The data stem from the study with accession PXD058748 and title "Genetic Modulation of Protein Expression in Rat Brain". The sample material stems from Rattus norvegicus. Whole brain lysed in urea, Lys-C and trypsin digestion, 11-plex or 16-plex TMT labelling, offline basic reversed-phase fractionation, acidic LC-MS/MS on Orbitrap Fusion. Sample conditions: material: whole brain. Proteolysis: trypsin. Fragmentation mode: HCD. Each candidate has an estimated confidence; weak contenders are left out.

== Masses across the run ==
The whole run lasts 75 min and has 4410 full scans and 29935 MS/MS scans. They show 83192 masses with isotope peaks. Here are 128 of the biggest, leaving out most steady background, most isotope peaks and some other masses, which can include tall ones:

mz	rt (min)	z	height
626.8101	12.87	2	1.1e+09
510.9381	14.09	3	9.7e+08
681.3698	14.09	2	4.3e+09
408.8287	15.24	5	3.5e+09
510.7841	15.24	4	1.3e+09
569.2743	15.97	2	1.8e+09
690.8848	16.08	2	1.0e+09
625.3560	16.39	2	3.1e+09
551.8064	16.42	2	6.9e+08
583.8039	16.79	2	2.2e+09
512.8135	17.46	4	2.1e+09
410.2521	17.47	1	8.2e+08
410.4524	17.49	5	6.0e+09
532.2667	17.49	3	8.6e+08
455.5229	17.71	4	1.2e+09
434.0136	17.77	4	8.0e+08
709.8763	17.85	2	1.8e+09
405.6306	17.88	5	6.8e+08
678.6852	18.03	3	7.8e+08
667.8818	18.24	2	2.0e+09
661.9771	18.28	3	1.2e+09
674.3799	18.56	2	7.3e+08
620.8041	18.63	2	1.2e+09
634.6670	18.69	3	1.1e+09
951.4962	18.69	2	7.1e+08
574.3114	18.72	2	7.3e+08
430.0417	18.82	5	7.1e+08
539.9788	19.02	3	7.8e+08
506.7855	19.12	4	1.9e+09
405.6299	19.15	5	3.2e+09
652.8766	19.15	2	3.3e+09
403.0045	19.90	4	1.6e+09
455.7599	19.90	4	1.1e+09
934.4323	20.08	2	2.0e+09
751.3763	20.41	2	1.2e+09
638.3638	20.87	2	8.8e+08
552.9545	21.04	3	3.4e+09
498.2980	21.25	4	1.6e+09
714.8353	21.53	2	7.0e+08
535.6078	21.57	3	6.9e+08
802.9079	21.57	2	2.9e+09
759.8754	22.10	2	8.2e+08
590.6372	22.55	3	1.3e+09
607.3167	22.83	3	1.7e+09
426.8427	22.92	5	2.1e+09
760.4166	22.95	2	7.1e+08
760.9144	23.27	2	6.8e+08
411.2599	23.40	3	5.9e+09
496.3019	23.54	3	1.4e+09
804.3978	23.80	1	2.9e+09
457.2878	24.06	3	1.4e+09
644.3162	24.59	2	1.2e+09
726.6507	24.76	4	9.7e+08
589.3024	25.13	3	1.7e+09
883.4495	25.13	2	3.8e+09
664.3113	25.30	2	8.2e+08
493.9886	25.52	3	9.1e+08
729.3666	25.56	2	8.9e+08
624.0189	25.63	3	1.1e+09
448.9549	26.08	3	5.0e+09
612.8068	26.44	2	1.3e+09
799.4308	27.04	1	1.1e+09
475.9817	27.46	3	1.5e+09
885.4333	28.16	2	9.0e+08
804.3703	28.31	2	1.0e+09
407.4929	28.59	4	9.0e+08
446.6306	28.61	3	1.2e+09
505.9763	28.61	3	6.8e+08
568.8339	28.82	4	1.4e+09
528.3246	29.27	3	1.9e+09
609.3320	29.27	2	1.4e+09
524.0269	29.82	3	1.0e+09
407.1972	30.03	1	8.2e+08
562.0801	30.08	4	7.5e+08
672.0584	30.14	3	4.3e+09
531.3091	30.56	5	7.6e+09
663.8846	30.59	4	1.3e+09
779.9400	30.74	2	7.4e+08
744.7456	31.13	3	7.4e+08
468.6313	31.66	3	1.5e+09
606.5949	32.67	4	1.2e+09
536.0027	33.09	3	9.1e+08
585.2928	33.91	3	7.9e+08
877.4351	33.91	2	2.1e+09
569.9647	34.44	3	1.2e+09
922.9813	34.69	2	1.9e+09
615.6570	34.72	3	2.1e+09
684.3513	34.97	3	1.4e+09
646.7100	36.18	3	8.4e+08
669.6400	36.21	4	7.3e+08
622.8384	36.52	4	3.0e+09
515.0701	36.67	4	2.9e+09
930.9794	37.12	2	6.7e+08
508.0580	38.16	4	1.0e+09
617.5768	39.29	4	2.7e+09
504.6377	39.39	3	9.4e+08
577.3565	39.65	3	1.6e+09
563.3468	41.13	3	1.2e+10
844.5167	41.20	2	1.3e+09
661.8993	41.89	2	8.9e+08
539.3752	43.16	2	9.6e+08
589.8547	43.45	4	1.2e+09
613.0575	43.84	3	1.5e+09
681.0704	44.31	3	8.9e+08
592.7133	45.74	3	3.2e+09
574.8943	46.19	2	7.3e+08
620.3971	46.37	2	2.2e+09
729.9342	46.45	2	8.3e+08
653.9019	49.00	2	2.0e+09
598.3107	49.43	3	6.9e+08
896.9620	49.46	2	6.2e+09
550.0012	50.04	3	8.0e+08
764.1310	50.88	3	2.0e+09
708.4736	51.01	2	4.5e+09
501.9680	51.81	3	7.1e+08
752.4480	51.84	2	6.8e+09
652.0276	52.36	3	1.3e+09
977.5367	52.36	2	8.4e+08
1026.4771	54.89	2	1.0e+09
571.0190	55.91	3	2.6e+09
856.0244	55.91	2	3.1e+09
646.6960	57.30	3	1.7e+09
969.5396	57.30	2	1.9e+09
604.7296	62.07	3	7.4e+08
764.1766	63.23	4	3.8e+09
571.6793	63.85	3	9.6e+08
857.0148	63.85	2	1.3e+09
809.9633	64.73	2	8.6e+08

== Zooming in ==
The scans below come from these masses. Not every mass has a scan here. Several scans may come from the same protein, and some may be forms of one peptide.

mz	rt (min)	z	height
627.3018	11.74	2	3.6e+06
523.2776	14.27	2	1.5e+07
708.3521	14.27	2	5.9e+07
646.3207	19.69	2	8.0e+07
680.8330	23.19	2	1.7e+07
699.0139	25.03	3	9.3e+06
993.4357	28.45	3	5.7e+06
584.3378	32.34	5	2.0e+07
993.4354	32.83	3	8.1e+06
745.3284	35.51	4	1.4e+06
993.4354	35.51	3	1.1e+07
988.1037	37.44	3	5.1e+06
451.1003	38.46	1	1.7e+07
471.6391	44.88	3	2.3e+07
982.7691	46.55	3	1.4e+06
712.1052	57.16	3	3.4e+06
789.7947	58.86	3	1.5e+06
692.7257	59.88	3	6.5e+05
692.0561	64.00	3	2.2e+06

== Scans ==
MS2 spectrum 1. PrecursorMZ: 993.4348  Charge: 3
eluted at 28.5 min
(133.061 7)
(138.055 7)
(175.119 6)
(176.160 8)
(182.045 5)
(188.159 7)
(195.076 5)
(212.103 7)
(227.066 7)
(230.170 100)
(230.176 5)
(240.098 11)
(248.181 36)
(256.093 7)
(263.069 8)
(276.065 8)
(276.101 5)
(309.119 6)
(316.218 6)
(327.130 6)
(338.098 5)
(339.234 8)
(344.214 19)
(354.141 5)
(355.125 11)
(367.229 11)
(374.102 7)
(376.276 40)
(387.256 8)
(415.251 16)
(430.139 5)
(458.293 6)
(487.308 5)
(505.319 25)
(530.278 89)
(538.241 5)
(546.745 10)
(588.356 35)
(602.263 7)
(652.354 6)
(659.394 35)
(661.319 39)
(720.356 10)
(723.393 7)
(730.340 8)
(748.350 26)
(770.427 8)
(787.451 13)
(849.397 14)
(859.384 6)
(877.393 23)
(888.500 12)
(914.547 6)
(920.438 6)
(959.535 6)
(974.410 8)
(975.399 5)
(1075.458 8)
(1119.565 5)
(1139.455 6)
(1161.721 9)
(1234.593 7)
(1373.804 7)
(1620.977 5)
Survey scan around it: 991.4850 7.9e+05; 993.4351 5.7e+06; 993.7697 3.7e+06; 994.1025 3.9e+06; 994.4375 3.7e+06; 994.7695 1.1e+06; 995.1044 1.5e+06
Fragment assignments: y1 (376.28); y2 (505.32); y3 (652.35); y4 (723.39); b1 (344.21); b2 (415.25); b3 (530.28); b4 (661.32); b5 (748.35); b6 (877.39); b8 (1139.46); y2-H2O (487.31); y3-CH4SO (588.36); y4-CH4SO (659.39); y5-CH4SO (787.45); y6-CH4SO (888.50); y7-CH4SO (959.54); y8-CH4SO (1119.57); y9-CH4SO (1234.59); b5-H2O (730.34); b6-H2O (859.38); b7-H2O (974.41); b7-NH3 (975.40); b8-CH4SO (1075.46); a1 (316.22); a2 (387.26); a5 (720.36); a6 (849.40); int(DM(+15.99)) (263.07); int(DC(+57.02)) (276.07); int(M(+15.99)Q) (276.10); whole tag (230.17)
Peptide candidates:
  (+229.16)-NADMSEDM(+15.99)QQDAVDC(+57.02)ATQAM(+15.99)EK(+229.16)	high
Protein: Dynein light chain 2, cytoplasmic (Dynll2, Q78P75)

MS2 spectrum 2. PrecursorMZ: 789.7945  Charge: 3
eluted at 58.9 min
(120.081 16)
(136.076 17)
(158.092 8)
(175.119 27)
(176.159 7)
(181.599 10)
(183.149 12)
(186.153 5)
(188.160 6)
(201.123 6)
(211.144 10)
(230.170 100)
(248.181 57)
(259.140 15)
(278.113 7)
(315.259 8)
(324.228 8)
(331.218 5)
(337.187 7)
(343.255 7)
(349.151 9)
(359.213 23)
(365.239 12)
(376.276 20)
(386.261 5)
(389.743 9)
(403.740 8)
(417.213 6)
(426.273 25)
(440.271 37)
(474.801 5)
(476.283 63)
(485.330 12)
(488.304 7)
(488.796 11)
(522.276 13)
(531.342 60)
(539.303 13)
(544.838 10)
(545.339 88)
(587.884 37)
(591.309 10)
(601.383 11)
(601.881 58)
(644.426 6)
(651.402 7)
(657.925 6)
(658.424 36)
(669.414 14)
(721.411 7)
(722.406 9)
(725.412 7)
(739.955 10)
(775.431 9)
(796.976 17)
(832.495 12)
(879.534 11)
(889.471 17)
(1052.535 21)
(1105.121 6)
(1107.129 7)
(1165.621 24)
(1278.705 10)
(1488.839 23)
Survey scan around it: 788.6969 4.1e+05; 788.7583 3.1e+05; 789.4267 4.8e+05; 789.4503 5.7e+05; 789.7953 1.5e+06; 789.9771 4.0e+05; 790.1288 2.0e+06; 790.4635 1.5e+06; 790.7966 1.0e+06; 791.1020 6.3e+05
Fragment assignments: y1 (175.12); y4 (476.28); y5 (591.31); y7 (775.43); y8 (889.47); y9 (1052.54); y10 (1165.62); y11 (1278.71); y13 (1488.84); b1 (359.21); b2 (522.28); b3 (879.53); b3^2 (440.27); b4^2 (488.80); b5^2 (545.34); b6^2 (601.88); b7^2 (658.42); b8^2 (739.96); b9^2 (796.98); b10^2 (832.50); y1-NH3 (158.09); y2-NH3 (259.14); a1 (331.22); int(PL-CO) (183.15); int(SL) (201.12); int(PL) (211.14); int(YN) (278.11); int(PLI) (324.23); int(YNA) (349.15); immonium Y (136.08); whole tag (230.17)
Peptide candidates:
  (+229.16)-EYK(+229.16)PLIIYNAIDSLTR	high
Protein: Guanine nucleotide-binding protein G(z) subunit alpha (Gnaz, P19627)

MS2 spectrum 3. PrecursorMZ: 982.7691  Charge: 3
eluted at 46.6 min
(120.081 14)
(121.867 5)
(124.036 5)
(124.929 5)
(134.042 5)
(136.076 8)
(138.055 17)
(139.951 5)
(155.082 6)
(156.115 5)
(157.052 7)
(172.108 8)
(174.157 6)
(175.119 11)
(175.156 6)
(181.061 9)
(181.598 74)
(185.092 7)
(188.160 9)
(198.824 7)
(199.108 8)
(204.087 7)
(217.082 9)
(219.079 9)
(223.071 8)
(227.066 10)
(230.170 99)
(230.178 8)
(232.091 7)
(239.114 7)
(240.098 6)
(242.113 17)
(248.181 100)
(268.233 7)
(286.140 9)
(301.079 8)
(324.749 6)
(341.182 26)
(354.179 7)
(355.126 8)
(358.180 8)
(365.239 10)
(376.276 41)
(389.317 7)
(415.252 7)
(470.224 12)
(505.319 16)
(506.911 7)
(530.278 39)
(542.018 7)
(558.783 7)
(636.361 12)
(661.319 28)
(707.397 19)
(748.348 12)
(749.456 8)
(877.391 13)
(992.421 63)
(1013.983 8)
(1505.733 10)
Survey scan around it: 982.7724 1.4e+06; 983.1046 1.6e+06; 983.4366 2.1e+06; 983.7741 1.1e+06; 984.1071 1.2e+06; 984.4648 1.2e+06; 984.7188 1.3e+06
Compared with scan 1, this peptide measures about 32.00 Da lighter. The peaks in common include scan 1's b2, b3, b4, b5, b6, y1 and y2.
Fragment assignments: y1 (376.28); y2 (505.32); y3 (636.36); y4 (707.40); b2 (415.25); b3 (530.28); b4 (661.32); b5 (748.35); b6 (877.39); b7 (992.42); int(DAV) (286.14); whole tag (230.17)
Peptide candidates:
  (+229.16)-NADMSEDMQQDAVDC(+57.02)ATQAMEK(+229.16)	fairly high
Protein: Dynein light chain 2, cytoplasmic (Dynll2, Q78P75)

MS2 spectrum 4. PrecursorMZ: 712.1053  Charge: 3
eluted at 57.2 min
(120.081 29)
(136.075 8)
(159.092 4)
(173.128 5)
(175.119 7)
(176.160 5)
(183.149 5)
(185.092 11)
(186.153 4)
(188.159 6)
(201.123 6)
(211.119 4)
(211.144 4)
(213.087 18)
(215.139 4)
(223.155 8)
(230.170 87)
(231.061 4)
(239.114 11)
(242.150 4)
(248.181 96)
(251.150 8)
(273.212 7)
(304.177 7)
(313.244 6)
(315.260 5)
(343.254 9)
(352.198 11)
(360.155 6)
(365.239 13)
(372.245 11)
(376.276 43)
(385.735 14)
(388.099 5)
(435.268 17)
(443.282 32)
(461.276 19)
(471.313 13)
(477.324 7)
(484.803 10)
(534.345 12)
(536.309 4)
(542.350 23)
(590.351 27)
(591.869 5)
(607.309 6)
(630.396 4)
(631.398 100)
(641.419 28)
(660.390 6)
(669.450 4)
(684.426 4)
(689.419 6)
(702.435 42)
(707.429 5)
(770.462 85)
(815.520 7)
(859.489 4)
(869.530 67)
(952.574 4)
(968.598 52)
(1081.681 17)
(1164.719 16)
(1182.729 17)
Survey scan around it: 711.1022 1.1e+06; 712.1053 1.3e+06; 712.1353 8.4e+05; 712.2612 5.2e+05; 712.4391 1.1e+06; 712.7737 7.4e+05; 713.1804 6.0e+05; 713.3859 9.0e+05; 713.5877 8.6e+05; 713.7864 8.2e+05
Fragment assignments: y1 (376.28); y2 (477.32); y3 (534.35); y4 (631.40); y5 (702.44); y6 (815.52); y7 (952.57); b1 (343.25); b2 (471.31); b3 (542.35); b4 (641.42); b5 (770.46); b6 (869.53); b7 (968.60); b8 (1081.68); b9 (1182.73); y5-H2O (684.43); b9-H2O (1164.72); a1 (315.26); int(TH-CO) (211.12); int(IT) (215.14); int(HL-CO) (223.16); int(TH) (239.11); int(HL) (251.15); int(ITH) (352.20); whole tag (230.17)
Peptide candidates:
  (+229.16)-LQAVEVVITHLAPGTK(+229.16)	high
Protein: Calcium-regulated heat stable protein 1 (Carhsp1, Q9WU49)

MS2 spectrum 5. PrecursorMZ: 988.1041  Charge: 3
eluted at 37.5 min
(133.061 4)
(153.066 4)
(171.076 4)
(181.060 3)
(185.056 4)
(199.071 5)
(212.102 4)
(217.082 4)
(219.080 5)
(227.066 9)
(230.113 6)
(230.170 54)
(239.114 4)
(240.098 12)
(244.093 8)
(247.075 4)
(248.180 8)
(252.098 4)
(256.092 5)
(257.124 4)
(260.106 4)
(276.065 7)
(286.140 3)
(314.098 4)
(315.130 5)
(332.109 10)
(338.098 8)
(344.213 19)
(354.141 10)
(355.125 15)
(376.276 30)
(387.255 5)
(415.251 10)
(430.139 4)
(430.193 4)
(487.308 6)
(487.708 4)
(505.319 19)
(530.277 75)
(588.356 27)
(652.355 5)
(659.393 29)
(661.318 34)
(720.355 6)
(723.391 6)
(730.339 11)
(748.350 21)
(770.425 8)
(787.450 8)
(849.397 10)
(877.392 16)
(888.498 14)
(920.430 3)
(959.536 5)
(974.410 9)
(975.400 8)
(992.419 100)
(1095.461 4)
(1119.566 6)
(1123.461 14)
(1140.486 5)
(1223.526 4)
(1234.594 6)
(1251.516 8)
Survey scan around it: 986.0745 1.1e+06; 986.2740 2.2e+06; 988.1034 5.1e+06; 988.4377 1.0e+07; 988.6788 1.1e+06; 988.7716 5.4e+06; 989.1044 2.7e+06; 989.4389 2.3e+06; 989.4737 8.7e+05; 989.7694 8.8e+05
Compared with scan 1, the neutral mass is about 15.99 Da lighter. Recurring here: that scan's b3, b4, b5, b6, y1, y2, y3 and y4. Moved by the same mass: that scan's b8 to 1123.46.
Fragment assignments: y1 (376.28); y2 (505.32); y3 (652.36); y4 (723.39); y14^2 (920.43); b1 (344.21); b2 (415.25); b3 (530.28); b4 (661.32); b5 (748.35); b6 (877.39); b7 (992.42); b8 (1123.46); b9 (1251.52); y2-H2O (487.31); y3-CH4SO (588.36); y4-CH4SO (659.39); y5-CH4SO (787.45); y6-CH4SO (888.50); y7-CH4SO (959.54); y8-CH4SO (1119.57); y9-CH4SO (1234.59); b5-H2O (730.34); b7-H2O (974.41); b7-NH3 (975.40); a2 (387.26); a5 (720.36); a6 (849.40); a8 (1095.46); a9 (1223.53); int(SE-H2O) (199.07); int(TQ-H2O) (212.10); int(SE) (217.08); int(MS) (219.08); int(TQ) (230.11); int(QD) (244.09); int(DM) (247.08); int(QQ) (257.12); int(MQ) (260.11); int(DC(+57.02)) (276.07); int(DAV) (286.14); int(SED-H2O) (314.10); int(QDA) (315.13); int(SED) (332.11); whole tag (230.17)
Peptide candidates:
  (+229.16)-NADMSEDMQQDAVDC(+57.02)ATQAM(+15.99)EK(+229.16)	high
Protein: Dynein light chain 2, cytoplasmic (Dynll2, Q78P75)

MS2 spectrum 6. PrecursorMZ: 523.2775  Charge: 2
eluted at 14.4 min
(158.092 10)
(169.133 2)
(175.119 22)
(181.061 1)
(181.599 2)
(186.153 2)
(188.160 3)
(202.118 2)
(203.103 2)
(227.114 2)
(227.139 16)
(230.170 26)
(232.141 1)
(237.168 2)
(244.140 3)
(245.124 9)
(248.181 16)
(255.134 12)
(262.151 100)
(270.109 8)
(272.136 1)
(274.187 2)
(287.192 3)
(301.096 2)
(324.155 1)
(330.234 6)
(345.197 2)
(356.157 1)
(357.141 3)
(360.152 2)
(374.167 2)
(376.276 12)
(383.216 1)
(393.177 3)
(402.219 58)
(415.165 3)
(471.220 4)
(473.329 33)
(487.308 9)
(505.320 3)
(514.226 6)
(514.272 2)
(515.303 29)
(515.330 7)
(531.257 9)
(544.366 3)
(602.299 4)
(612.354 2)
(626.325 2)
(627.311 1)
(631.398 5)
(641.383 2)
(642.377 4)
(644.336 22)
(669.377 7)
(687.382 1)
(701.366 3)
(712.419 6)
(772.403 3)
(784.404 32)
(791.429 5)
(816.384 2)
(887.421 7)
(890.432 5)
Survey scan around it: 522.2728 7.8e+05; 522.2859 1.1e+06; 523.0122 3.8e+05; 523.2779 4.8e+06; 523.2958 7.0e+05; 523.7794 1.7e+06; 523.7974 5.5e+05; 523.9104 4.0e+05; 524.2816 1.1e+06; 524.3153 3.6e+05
Fragment assignments: y1 (175.12); y2 (262.15); y5 (531.26); y6 (644.34); b1 (287.19); b2 (402.22); b3 (515.30); b4 (612.35); b5 (669.38); b6 (784.40); y1-NH3 (158.09); y2-H2O (244.14); y2-NH3 (245.12); y3-NH3 (360.15); y5-NH3 (514.23); y6-H2O (626.33); y6-NH3 (627.31); a3 (487.31); a5 (641.38); parent-H2O^2 (514.27); int(PGD) (270.11); int(PGDS) (357.14); whole tag (230.17)
Peptide candidates:
  (+229.16)-GDLPGDSR	high
Protein: Fibrinogen alpha chain (Fga, P06399)

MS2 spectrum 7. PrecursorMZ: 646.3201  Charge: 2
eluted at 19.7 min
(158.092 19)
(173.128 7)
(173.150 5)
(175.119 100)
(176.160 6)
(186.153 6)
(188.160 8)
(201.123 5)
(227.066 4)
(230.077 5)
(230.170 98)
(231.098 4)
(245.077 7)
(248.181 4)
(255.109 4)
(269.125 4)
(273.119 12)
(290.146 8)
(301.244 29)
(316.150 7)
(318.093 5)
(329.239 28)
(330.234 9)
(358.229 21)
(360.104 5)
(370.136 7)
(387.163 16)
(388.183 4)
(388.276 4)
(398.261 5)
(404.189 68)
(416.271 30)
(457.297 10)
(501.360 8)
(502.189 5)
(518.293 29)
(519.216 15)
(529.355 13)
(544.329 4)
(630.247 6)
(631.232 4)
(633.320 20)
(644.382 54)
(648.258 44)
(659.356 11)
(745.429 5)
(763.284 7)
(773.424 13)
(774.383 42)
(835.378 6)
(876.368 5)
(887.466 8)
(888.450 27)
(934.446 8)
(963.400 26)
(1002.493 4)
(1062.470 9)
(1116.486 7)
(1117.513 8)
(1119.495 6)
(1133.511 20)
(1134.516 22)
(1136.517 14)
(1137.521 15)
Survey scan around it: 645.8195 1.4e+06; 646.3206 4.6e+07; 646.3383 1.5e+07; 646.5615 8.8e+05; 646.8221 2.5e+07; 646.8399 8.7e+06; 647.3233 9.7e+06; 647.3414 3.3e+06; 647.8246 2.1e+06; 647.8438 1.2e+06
Fragment assignments: y1 (175.12); y2 (290.15); y3 (404.19); y4 (519.22); y5 (648.26); y6 (763.28); y7 (876.37); y8 (963.40); b1 (329.24); b2 (416.27); b3 (529.36); b4 (644.38); b5 (773.42); b6 (888.45); b7 (1002.49); b8 (1117.51); y1-NH3 (158.09); y2-NH3 (273.12); y3-NH3 (387.16); y4-NH3 (502.19); y5-H2O (630.25); y5-NH3 (631.23); b2-H2O (398.26); a1 (301.24); a2 (388.28); a3 (501.36); a5 (745.43); int(SL-CO) (173.13); int(SL) (201.12); int(DE-H2O) (227.07); int(DN) (230.08); int(DE) (245.08); int(SLD) (316.15); int(DED) (360.10); whole tag (230.17)
Peptide candidates:
  (+229.16)-VSLDEDNDR	high
Protein: Seizure 6-like protein 2 (Sez6l2, A6I9J3)
Likely co-fragmented peptide: (+229.16)-QVSDDLTER, 2+, precursor 646.34. Ions: b2 (457.30); y4 (518.29); b3 (544.33); y5 (633.32); b4 (659.36); b5 (774.38); y7 (835.38); b6 (887.47); y8 (934.45)

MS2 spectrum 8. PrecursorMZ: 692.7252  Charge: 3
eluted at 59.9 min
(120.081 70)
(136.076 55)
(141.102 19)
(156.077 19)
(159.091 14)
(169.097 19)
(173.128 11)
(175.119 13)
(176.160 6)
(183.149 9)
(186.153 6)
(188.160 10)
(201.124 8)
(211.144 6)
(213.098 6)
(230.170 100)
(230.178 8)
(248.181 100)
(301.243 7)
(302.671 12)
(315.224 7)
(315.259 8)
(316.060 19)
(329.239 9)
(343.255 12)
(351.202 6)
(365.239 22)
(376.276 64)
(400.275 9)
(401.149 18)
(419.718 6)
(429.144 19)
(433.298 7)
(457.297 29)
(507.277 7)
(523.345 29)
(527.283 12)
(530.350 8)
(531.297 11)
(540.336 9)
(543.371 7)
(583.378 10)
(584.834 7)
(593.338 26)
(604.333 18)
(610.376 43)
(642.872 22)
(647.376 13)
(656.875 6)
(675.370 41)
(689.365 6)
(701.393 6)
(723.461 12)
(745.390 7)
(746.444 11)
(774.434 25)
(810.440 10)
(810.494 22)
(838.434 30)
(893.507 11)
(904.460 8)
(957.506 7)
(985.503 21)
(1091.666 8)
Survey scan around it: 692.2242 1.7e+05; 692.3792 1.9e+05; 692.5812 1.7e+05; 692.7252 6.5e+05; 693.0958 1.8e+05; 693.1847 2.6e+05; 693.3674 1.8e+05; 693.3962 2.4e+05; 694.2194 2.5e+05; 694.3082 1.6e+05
Fragment assignments: y1 (376.28); y2 (523.35); y3 (610.38); y4 (723.46); y5 (810.49); y8 (1091.67); y12^2 (810.44); b2 (400.28); b3 (457.30); b4 (604.33); b5 (675.37); b6 (838.43); b7 (985.50); b4-CH4SO (540.34); b6-CH4SO (774.43); a5 (647.38); a7 (957.51); int(PA-CO) (141.10); int(PA) (169.10); int(IS-CO) (173.13); int(IS) (201.12); immonium F (120.08); immonium Y (136.08); whole tag (230.17)
Peptide candidates:
  (+229.16)-GLGM(+15.99)AYFPAISLSFK(+229.16)	high
Protein: E3 ubiquitin-protein ligase RNF123 (Rnf123, D3ZXK7)

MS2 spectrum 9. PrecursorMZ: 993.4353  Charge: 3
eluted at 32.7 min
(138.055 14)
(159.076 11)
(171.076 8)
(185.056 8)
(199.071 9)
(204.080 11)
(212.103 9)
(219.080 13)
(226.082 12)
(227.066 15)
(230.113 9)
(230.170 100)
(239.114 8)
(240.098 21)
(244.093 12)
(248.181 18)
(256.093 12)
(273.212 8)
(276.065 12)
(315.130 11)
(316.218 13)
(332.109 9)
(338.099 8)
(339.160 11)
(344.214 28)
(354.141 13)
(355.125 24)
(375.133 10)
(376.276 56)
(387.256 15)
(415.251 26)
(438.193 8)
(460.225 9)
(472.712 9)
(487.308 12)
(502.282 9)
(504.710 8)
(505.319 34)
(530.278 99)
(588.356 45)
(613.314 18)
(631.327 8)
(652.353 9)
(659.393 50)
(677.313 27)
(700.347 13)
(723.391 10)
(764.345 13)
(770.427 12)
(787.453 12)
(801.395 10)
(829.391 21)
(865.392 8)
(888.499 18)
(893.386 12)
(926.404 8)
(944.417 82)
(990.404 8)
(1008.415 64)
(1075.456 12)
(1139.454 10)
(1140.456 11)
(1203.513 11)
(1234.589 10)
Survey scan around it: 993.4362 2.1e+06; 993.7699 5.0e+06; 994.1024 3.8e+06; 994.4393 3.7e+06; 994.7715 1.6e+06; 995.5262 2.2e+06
Same precursor as scan 1, but 4 min later. A modification may sit on another residue here, which would move the fragments between the two sites. Shared peaks include scan 1's b1, b2, b3, b8, y1, y2, y3 and y4.
Fragment assignments: y1 (376.28); y2 (505.32); y3 (652.35); y4 (723.39); b1 (344.21); b2 (415.25); b3 (530.28); b4 (677.31); b5 (764.35); b6 (893.39); b7 (1008.42); b8 (1139.45); y2-H2O (487.31); y3-CH4SO (588.36); y4-CH4SO (659.39); y5-CH4SO (787.45); y6-CH4SO (888.50); y9-CH4SO (1234.59); b4-CH4SO (613.31); b5-CH4SO (700.35); b6-CH4SO (829.39); b7-CH4SO (944.42); b7-H2O (990.40); b8-CH4SO (1075.46); b9-CH4SO (1203.51); a1 (316.22); a2 (387.26); a3 (502.28); a6 (865.39); int(QDA) (315.13); int(SED) (332.11); int(DMQ) (375.13); whole tag (230.17); b8 iso1 (1140.46)
Peptide candidates:
  (+229.16)-NADM(+15.99)SEDMQQDAVDC(+57.02)ATQAM(+15.99)EK(+229.16)	high
Protein: Dynein light chain 2, cytoplasmic (Dynll2, Q78P75)

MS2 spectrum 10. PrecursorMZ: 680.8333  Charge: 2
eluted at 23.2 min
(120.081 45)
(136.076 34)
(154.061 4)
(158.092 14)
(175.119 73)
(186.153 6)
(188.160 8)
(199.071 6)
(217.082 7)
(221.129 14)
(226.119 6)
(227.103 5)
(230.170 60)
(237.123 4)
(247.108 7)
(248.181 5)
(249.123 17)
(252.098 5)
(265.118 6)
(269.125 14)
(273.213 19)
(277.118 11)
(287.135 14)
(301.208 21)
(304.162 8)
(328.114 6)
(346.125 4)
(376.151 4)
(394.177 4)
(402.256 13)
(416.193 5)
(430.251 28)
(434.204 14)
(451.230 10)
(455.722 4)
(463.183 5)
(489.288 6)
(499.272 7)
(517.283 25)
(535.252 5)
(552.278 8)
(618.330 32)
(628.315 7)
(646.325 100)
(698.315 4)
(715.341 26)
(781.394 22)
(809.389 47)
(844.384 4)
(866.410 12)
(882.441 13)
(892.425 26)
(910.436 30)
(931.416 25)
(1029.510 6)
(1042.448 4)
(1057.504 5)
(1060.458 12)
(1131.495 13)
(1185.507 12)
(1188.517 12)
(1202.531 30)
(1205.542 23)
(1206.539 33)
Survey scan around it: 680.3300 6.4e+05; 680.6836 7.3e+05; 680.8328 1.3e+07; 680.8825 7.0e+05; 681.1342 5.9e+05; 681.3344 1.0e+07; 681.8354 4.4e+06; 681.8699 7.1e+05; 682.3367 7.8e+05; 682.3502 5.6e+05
Fragment assignments: y1 (175.12); y2 (304.16); y3 (451.23); y4 (552.28); y5 (715.34); y6 (844.38); y7 (931.42); y8 (1060.46); b1 (301.21); b2 (430.25); b3 (517.28); b4 (646.33); b5 (809.39); b6 (910.44); b7 (1057.50); y1-NH3 (158.09); y2-NH3 (287.14); y3-NH3 (434.20); y4-NH3 (535.25); y5-NH3 (698.32); y8-H2O (1042.45); b3-H2O (499.27); b4-H2O (628.32); b6-H2O (892.43); a1 (273.21); a2 (402.26); a3 (489.29); a4 (618.33); a5 (781.39); a6 (882.44); a7 (1029.51); int(ES-H2O) (199.07); int(ES) (217.08); int(TF-CO) (221.13); int(YT-CO) (237.12); int(YT-H2O) (247.11); int(TF) (249.12); int(YT) (265.12); int(FE) (277.12); int(ESE-H2O) (328.11); int(ESE) (346.13); immonium F (120.08); immonium Y (136.08); whole tag (230.17)
Peptide candidates:
  (+229.16)-AESEYTFER	high
Protein: FERM, ARHGEF and pleckstrin domain-containing protein 1 (Farp1, F1LYQ8)

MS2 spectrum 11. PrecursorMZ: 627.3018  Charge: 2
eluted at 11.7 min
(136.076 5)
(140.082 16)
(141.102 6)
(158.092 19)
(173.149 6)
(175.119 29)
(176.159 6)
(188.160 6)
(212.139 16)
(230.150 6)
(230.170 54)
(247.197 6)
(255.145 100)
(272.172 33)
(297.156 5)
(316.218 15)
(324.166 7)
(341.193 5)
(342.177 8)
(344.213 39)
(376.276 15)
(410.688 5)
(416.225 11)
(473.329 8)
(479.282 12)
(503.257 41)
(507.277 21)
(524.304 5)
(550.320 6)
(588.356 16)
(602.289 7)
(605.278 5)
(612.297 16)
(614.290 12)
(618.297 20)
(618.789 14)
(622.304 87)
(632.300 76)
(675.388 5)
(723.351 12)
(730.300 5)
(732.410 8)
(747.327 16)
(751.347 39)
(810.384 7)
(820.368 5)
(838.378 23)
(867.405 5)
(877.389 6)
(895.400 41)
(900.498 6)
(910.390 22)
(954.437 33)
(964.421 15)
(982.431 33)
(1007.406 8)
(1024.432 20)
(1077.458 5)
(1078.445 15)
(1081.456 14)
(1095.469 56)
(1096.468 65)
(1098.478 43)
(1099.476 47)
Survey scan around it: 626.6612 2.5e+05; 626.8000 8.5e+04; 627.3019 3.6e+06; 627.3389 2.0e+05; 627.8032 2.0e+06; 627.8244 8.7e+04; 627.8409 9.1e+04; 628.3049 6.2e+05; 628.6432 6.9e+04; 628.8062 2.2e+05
Fragment assignments: y1 (175.12); y2 (272.17); y4 (416.23); y5 (503.26); y6 (632.30); y7 (747.33); y8 (910.39); b1 (344.21); b2 (507.28); b3 (622.30); b4 (751.35); b5 (838.38); b6 (895.40); b7 (982.43); y1-NH3 (158.09); y2-NH3 (255.15); y3-H2O (341.19); y3-NH3 (342.18); y6-H2O (614.29); y7-NH3 (730.30); b3-NH3 (605.28); b5-H2O (820.37); b6-H2O (877.39); b7-H2O (964.42); a1 (316.22); a2 (479.28); a4 (723.35); a5 (810.38); a6 (867.41); a7 (954.44); parent-H2O^2 (618.30); parent-NH3^2 (618.79); immonium Y (136.08); whole tag (230.17)
Peptide candidates:
  (+229.16)-NYDESGSPR	high
Protein: COP9 signalosome complex subunit 2 (Cops2, P61203)

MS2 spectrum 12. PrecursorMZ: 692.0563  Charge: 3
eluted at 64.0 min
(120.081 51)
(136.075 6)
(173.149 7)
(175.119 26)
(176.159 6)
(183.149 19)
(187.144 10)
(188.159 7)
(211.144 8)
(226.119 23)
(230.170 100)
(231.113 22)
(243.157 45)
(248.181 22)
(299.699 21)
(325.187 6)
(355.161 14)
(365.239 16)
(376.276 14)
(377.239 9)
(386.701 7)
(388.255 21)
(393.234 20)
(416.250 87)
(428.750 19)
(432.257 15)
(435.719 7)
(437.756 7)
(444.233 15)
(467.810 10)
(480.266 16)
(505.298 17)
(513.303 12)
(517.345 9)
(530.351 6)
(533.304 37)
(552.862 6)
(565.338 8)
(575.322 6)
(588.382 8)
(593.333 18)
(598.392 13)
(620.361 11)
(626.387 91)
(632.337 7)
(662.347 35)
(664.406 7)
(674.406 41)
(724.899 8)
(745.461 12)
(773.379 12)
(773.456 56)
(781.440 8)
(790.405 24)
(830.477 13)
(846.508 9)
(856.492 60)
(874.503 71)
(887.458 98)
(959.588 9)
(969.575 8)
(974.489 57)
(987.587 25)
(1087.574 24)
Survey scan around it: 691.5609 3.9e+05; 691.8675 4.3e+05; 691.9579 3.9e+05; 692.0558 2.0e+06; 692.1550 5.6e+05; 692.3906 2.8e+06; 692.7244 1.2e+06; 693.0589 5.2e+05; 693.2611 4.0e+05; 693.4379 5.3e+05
Fragment assignments: y1 (175.12); y4 (432.26); y5 (533.30); y6 (662.35); y7 (790.41); y8 (887.46); y8^2 (444.23); y9 (974.49); y10 (1087.57); y14^2 (781.44); b1 (416.25); b2 (513.30); b3 (626.39); b4 (773.46); b5 (874.50); b6 (987.59); y7-NH3 (773.38); y7-H2O^2 (386.70); y8-NH3^2 (435.72); b5-H2O (856.49); b6-H2O (969.58); a1 (388.26); a3 (598.39); a4 (745.46); a5 (846.51); a6 (959.59); int(PI-CO) (183.15); int(PI) (211.14); int(PQ) (226.12); int(PQE) (355.16); immonium F (120.08); whole tag (230.17)
Peptide candidates:
  (+229.16)-WPIFTLLSPQETGSIR	high
Protein: RCC1 and BTB domain-containing protein 1 (Rcbtb1, A6KHE8)

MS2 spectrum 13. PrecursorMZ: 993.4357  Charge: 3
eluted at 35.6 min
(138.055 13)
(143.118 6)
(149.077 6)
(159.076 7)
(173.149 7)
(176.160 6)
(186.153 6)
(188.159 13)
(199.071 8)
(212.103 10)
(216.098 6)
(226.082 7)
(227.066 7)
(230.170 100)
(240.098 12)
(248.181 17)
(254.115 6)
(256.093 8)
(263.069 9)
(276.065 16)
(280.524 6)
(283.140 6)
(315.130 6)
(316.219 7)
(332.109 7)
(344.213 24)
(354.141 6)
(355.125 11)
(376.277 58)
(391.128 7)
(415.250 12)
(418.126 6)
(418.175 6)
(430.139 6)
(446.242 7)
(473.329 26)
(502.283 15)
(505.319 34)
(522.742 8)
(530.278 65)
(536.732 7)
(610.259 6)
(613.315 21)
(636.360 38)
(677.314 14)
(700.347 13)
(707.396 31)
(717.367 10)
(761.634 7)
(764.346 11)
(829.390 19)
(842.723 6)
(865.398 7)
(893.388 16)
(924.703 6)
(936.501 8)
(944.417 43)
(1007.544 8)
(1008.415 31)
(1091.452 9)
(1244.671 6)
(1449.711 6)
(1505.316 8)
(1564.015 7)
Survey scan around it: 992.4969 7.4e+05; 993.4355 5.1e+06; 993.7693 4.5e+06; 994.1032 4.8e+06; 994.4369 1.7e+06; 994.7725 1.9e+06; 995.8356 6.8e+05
The same precursor as scan 9, but 3 min later. A modification may sit on another residue here, which would move the fragments between the two sites. Shared peaks include that scan's b2, b3, b4, b5, b6, b7, y1 and y2.
Fragment assignments: y1 (376.28); y2 (505.32); y3 (636.36); y4 (707.40); y6 (936.50); y7 (1007.54); b1 (344.21); b2 (415.25); b3 (530.28); b4 (677.31); b5 (764.35); b6 (893.39); b7 (1008.42); b4-CH4SO (613.32); b5-CH4SO (700.35); b6-CH4SO (829.39); b7-CH4SO (944.42); b8-CH4SO (1091.45); a1 (316.22); a3 (502.28); a6 (865.40); int(QDA) (315.13); int(SED) (332.11); int(DM(+15.99)Q) (391.13); whole tag (230.17)
Peptide candidates:
  (+229.16)-NADM(+15.99)SEDM(+15.99)QQDAVDC(+57.02)ATQAMEK(+229.16)	high
Protein: Dynein light chain 2, cytoplasmic (Dynll2, Q78P75)

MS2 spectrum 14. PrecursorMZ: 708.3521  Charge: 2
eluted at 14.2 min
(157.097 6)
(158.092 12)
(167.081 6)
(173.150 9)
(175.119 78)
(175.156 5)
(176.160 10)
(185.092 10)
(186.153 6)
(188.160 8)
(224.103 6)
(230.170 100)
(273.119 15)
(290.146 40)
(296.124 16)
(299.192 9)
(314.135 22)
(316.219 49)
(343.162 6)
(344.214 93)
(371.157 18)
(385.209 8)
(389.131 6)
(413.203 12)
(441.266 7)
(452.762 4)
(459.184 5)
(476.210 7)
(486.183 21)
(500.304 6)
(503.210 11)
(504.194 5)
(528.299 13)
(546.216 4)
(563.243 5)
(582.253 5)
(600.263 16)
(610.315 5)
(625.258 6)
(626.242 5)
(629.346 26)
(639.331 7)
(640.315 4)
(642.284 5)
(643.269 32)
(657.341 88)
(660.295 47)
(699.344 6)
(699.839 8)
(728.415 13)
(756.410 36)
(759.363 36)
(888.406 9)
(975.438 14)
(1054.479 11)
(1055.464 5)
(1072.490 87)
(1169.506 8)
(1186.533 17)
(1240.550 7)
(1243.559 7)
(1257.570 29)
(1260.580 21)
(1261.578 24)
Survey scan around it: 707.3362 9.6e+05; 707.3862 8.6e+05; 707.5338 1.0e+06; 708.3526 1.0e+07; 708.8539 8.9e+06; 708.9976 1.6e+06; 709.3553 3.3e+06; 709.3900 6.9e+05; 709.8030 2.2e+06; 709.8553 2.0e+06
Fragment assignments: y1 (175.12); y2 (290.15); y4 (476.21); y5 (563.24); y6 (660.30); y7 (759.36); y8 (888.41); y9 (975.44); y10 (1072.49); b1 (344.21); b2 (441.27); b3 (528.30); b4 (657.34); b5 (756.41); y1-NH3 (158.09); y2-NH3 (273.12); y4-NH3 (459.18); y5-NH3 (546.22); y6-H2O (642.28); y6-NH3 (643.27); y10-H2O (1054.48); y10-NH3 (1055.46); b4-H2O (639.33); b4-NH3 (640.32); a1 (316.22); a3 (500.30); a4 (629.35); a5 (728.42); parent-H2O^2 (699.34); parent-NH3^2 (699.84); int(PS-CO) (157.10); int(PS-H2O) (167.08); int(PS) (185.09); int(PSE-H2O) (296.12); int(PSE) (314.14); int(PSGE) (371.16); int(SGED) (389.13); int(PSEV) (413.20); int(PSGED) (486.18); whole tag (230.17)
Peptide candidates:
  (+229.16)-NPSEVPSGEDR	high
Protein: Reticulon-3 (Rtn3, Q6RJR6)

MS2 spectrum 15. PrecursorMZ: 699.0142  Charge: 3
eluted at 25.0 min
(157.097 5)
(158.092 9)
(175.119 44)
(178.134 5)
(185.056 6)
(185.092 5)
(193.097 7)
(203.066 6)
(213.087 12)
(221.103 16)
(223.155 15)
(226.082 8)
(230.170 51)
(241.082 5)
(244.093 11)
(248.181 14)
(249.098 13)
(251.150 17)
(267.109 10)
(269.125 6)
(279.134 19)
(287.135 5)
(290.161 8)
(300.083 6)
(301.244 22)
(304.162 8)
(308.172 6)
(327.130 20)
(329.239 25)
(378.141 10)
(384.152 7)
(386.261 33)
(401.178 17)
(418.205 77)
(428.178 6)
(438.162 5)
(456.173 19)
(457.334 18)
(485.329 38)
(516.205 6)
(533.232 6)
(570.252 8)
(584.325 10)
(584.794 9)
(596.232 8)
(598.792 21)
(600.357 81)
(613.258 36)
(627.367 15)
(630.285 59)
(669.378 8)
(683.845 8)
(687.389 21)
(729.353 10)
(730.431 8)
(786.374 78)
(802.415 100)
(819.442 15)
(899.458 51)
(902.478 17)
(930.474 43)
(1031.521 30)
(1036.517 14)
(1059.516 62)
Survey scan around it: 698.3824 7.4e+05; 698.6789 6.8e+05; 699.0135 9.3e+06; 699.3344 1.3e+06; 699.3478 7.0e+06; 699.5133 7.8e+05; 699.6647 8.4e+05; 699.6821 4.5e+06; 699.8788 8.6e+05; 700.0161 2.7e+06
Fragment assignments: y1 (175.12); y2 (304.16); y3 (418.21); y4 (533.23); y5 (630.29); y6 (729.35); y7 (786.37); y8 (899.46); y9 (1036.52); b1 (329.24); b2 (386.26); b3 (485.33); b4 (600.36); b5 (687.39); b6 (802.42); b7 (930.47); b8 (1059.52); b9^2 (598.79); b11^2 (683.85); y1-NH3 (158.09); y2-NH3 (287.14); y3-NH3 (401.18); y4-NH3 (516.21); y5-NH3 (613.26); b5-H2O (669.38); a1 (301.24); a3 (457.33); a7 (902.48); a8 (1031.52); int(GV) (157.10); int(DS-H2O) (185.06); int(PD-CO) (185.09); int(DS) (203.07); int(PD) (213.09); int(HL-CO) (223.16); int(DQ) (244.09); int(EH-H2O) (249.10); int(HL) (251.15); int(EH) (267.11); int(HLG) (308.17); int(PDN) (327.13); int(PDNE) (456.17); whole tag (230.17)
Peptide candidates:
  (+229.16)-VGVDSDQEHLGVPDNER	high
Protein: Sodium/hydrogen exchanger 6 (Slc9a6, D3ZJ86)

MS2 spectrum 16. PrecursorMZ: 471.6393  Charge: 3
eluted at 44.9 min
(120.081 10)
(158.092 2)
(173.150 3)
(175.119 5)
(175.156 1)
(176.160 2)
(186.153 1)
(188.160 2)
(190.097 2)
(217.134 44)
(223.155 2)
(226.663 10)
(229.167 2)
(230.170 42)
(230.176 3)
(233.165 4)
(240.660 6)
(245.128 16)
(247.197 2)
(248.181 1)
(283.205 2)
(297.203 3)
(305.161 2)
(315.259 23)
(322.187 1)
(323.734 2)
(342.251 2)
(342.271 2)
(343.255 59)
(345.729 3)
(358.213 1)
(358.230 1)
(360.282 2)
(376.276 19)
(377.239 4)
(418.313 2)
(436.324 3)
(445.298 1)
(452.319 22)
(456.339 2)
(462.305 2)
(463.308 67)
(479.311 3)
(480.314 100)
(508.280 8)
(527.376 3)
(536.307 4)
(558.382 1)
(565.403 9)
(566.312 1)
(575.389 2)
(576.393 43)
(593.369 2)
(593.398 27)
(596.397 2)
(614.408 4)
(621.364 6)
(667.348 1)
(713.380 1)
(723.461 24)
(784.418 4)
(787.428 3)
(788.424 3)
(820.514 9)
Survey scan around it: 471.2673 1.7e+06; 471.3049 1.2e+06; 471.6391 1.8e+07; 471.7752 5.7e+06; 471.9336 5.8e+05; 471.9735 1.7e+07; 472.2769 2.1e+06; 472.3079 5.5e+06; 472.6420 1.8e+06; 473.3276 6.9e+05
Fragment assignments: y1 (376.28); y2 (463.31); y3 (576.39); y4 (723.46); y5 (820.51); b1 (343.26); b2 (480.31); b2^2 (240.66); b3 (593.40); b3^2 (297.20); b4^2 (345.73); y2-H2O (445.30); y2-H2O^2 (223.16); y3-H2O (558.38); b2-H2O (462.31); b3-H2O (575.39); a1 (315.26); a2 (452.32); a3 (565.40); int(PF-CO) (217.13); int(PF) (245.13); int(IPF) (358.21); immonium F (120.08); whole tag (230.17)
Peptide candidates:
  (+229.16)-IHIPFISK(+229.16)	high
Protein: COP9 signalosome complex subunit 2 (Cops2, P61203)

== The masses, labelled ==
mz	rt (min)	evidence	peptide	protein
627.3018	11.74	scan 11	(+229.16)-NYDESGSPR	Cops2
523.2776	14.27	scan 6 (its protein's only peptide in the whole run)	(+229.16)-GDLPGDSR	Fga (rests on one peptide)
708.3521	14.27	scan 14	(+229.16)-NPSEVPSGEDR	Rtn3
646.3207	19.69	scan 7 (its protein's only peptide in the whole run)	(+229.16)-VSLDEDNDR	Sez6l2 (rests on one peptide)
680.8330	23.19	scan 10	(+229.16)-AESEYTFER	Farp1
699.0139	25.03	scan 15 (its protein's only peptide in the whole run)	(+229.16)-VGVDSDQEHLGVPDNER	Slc9a6 (rests on one peptide)
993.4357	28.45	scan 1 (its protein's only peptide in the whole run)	(+229.16)-NADMSEDM(+15.99)QQDAVDC(+57.02)ATQAM(+15.99)EK(+229.16)	Dynll2 (rests on one peptide)
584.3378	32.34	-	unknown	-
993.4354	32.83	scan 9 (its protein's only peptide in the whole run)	(+229.16)-NADM(+15.99)SEDMQQDAVDC(+57.02)ATQAM(+15.99)EK(+229.16)	Dynll2 (rests on one peptide)
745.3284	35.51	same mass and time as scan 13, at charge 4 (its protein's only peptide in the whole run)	(+229.16)-NADM(+15.99)SEDM(+15.99)QQDAVDC(+57.02)ATQAMEK(+229.16)	Dynll2 (rests on one peptide)
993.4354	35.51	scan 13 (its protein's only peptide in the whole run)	(+229.16)-NADM(+15.99)SEDM(+15.99)QQDAVDC(+57.02)ATQAMEK(+229.16)	Dynll2 (rests on one peptide)
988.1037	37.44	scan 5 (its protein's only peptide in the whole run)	(+229.16)-NADMSEDMQQDAVDC(+57.02)ATQAM(+15.99)EK(+229.16)	Dynll2 (rests on one peptide)
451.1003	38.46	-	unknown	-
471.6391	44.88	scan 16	(+229.16)-IHIPFISK(+229.16)	Cops2
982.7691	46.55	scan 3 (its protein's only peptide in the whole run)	(+229.16)-NADMSEDMQQDAVDC(+57.02)ATQAMEK(+229.16)	Dynll2 (rests on one peptide)
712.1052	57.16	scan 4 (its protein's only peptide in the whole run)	(+229.16)-LQAVEVVITHLAPGTK(+229.16)	Carhsp1 (rests on one peptide)
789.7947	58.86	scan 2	(+229.16)-EYK(+229.16)PLIIYNAIDSLTR	Gnaz
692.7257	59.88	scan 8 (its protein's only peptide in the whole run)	(+229.16)-GLGM(+15.99)AYFPAISLSFK(+229.16)	Rnf123 (rests on one peptide)
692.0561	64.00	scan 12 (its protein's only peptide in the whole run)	(+229.16)-WPIFTLLSPQETGSIR	Rcbtb1 (rests on one peptide)

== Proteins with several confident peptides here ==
- Scans 11 and 16: 2 peptides of COP9 signalosome complex subunit 2 (Cops2, P61203). These scans cover residues 264-272 and 369-376 of its 443 residues.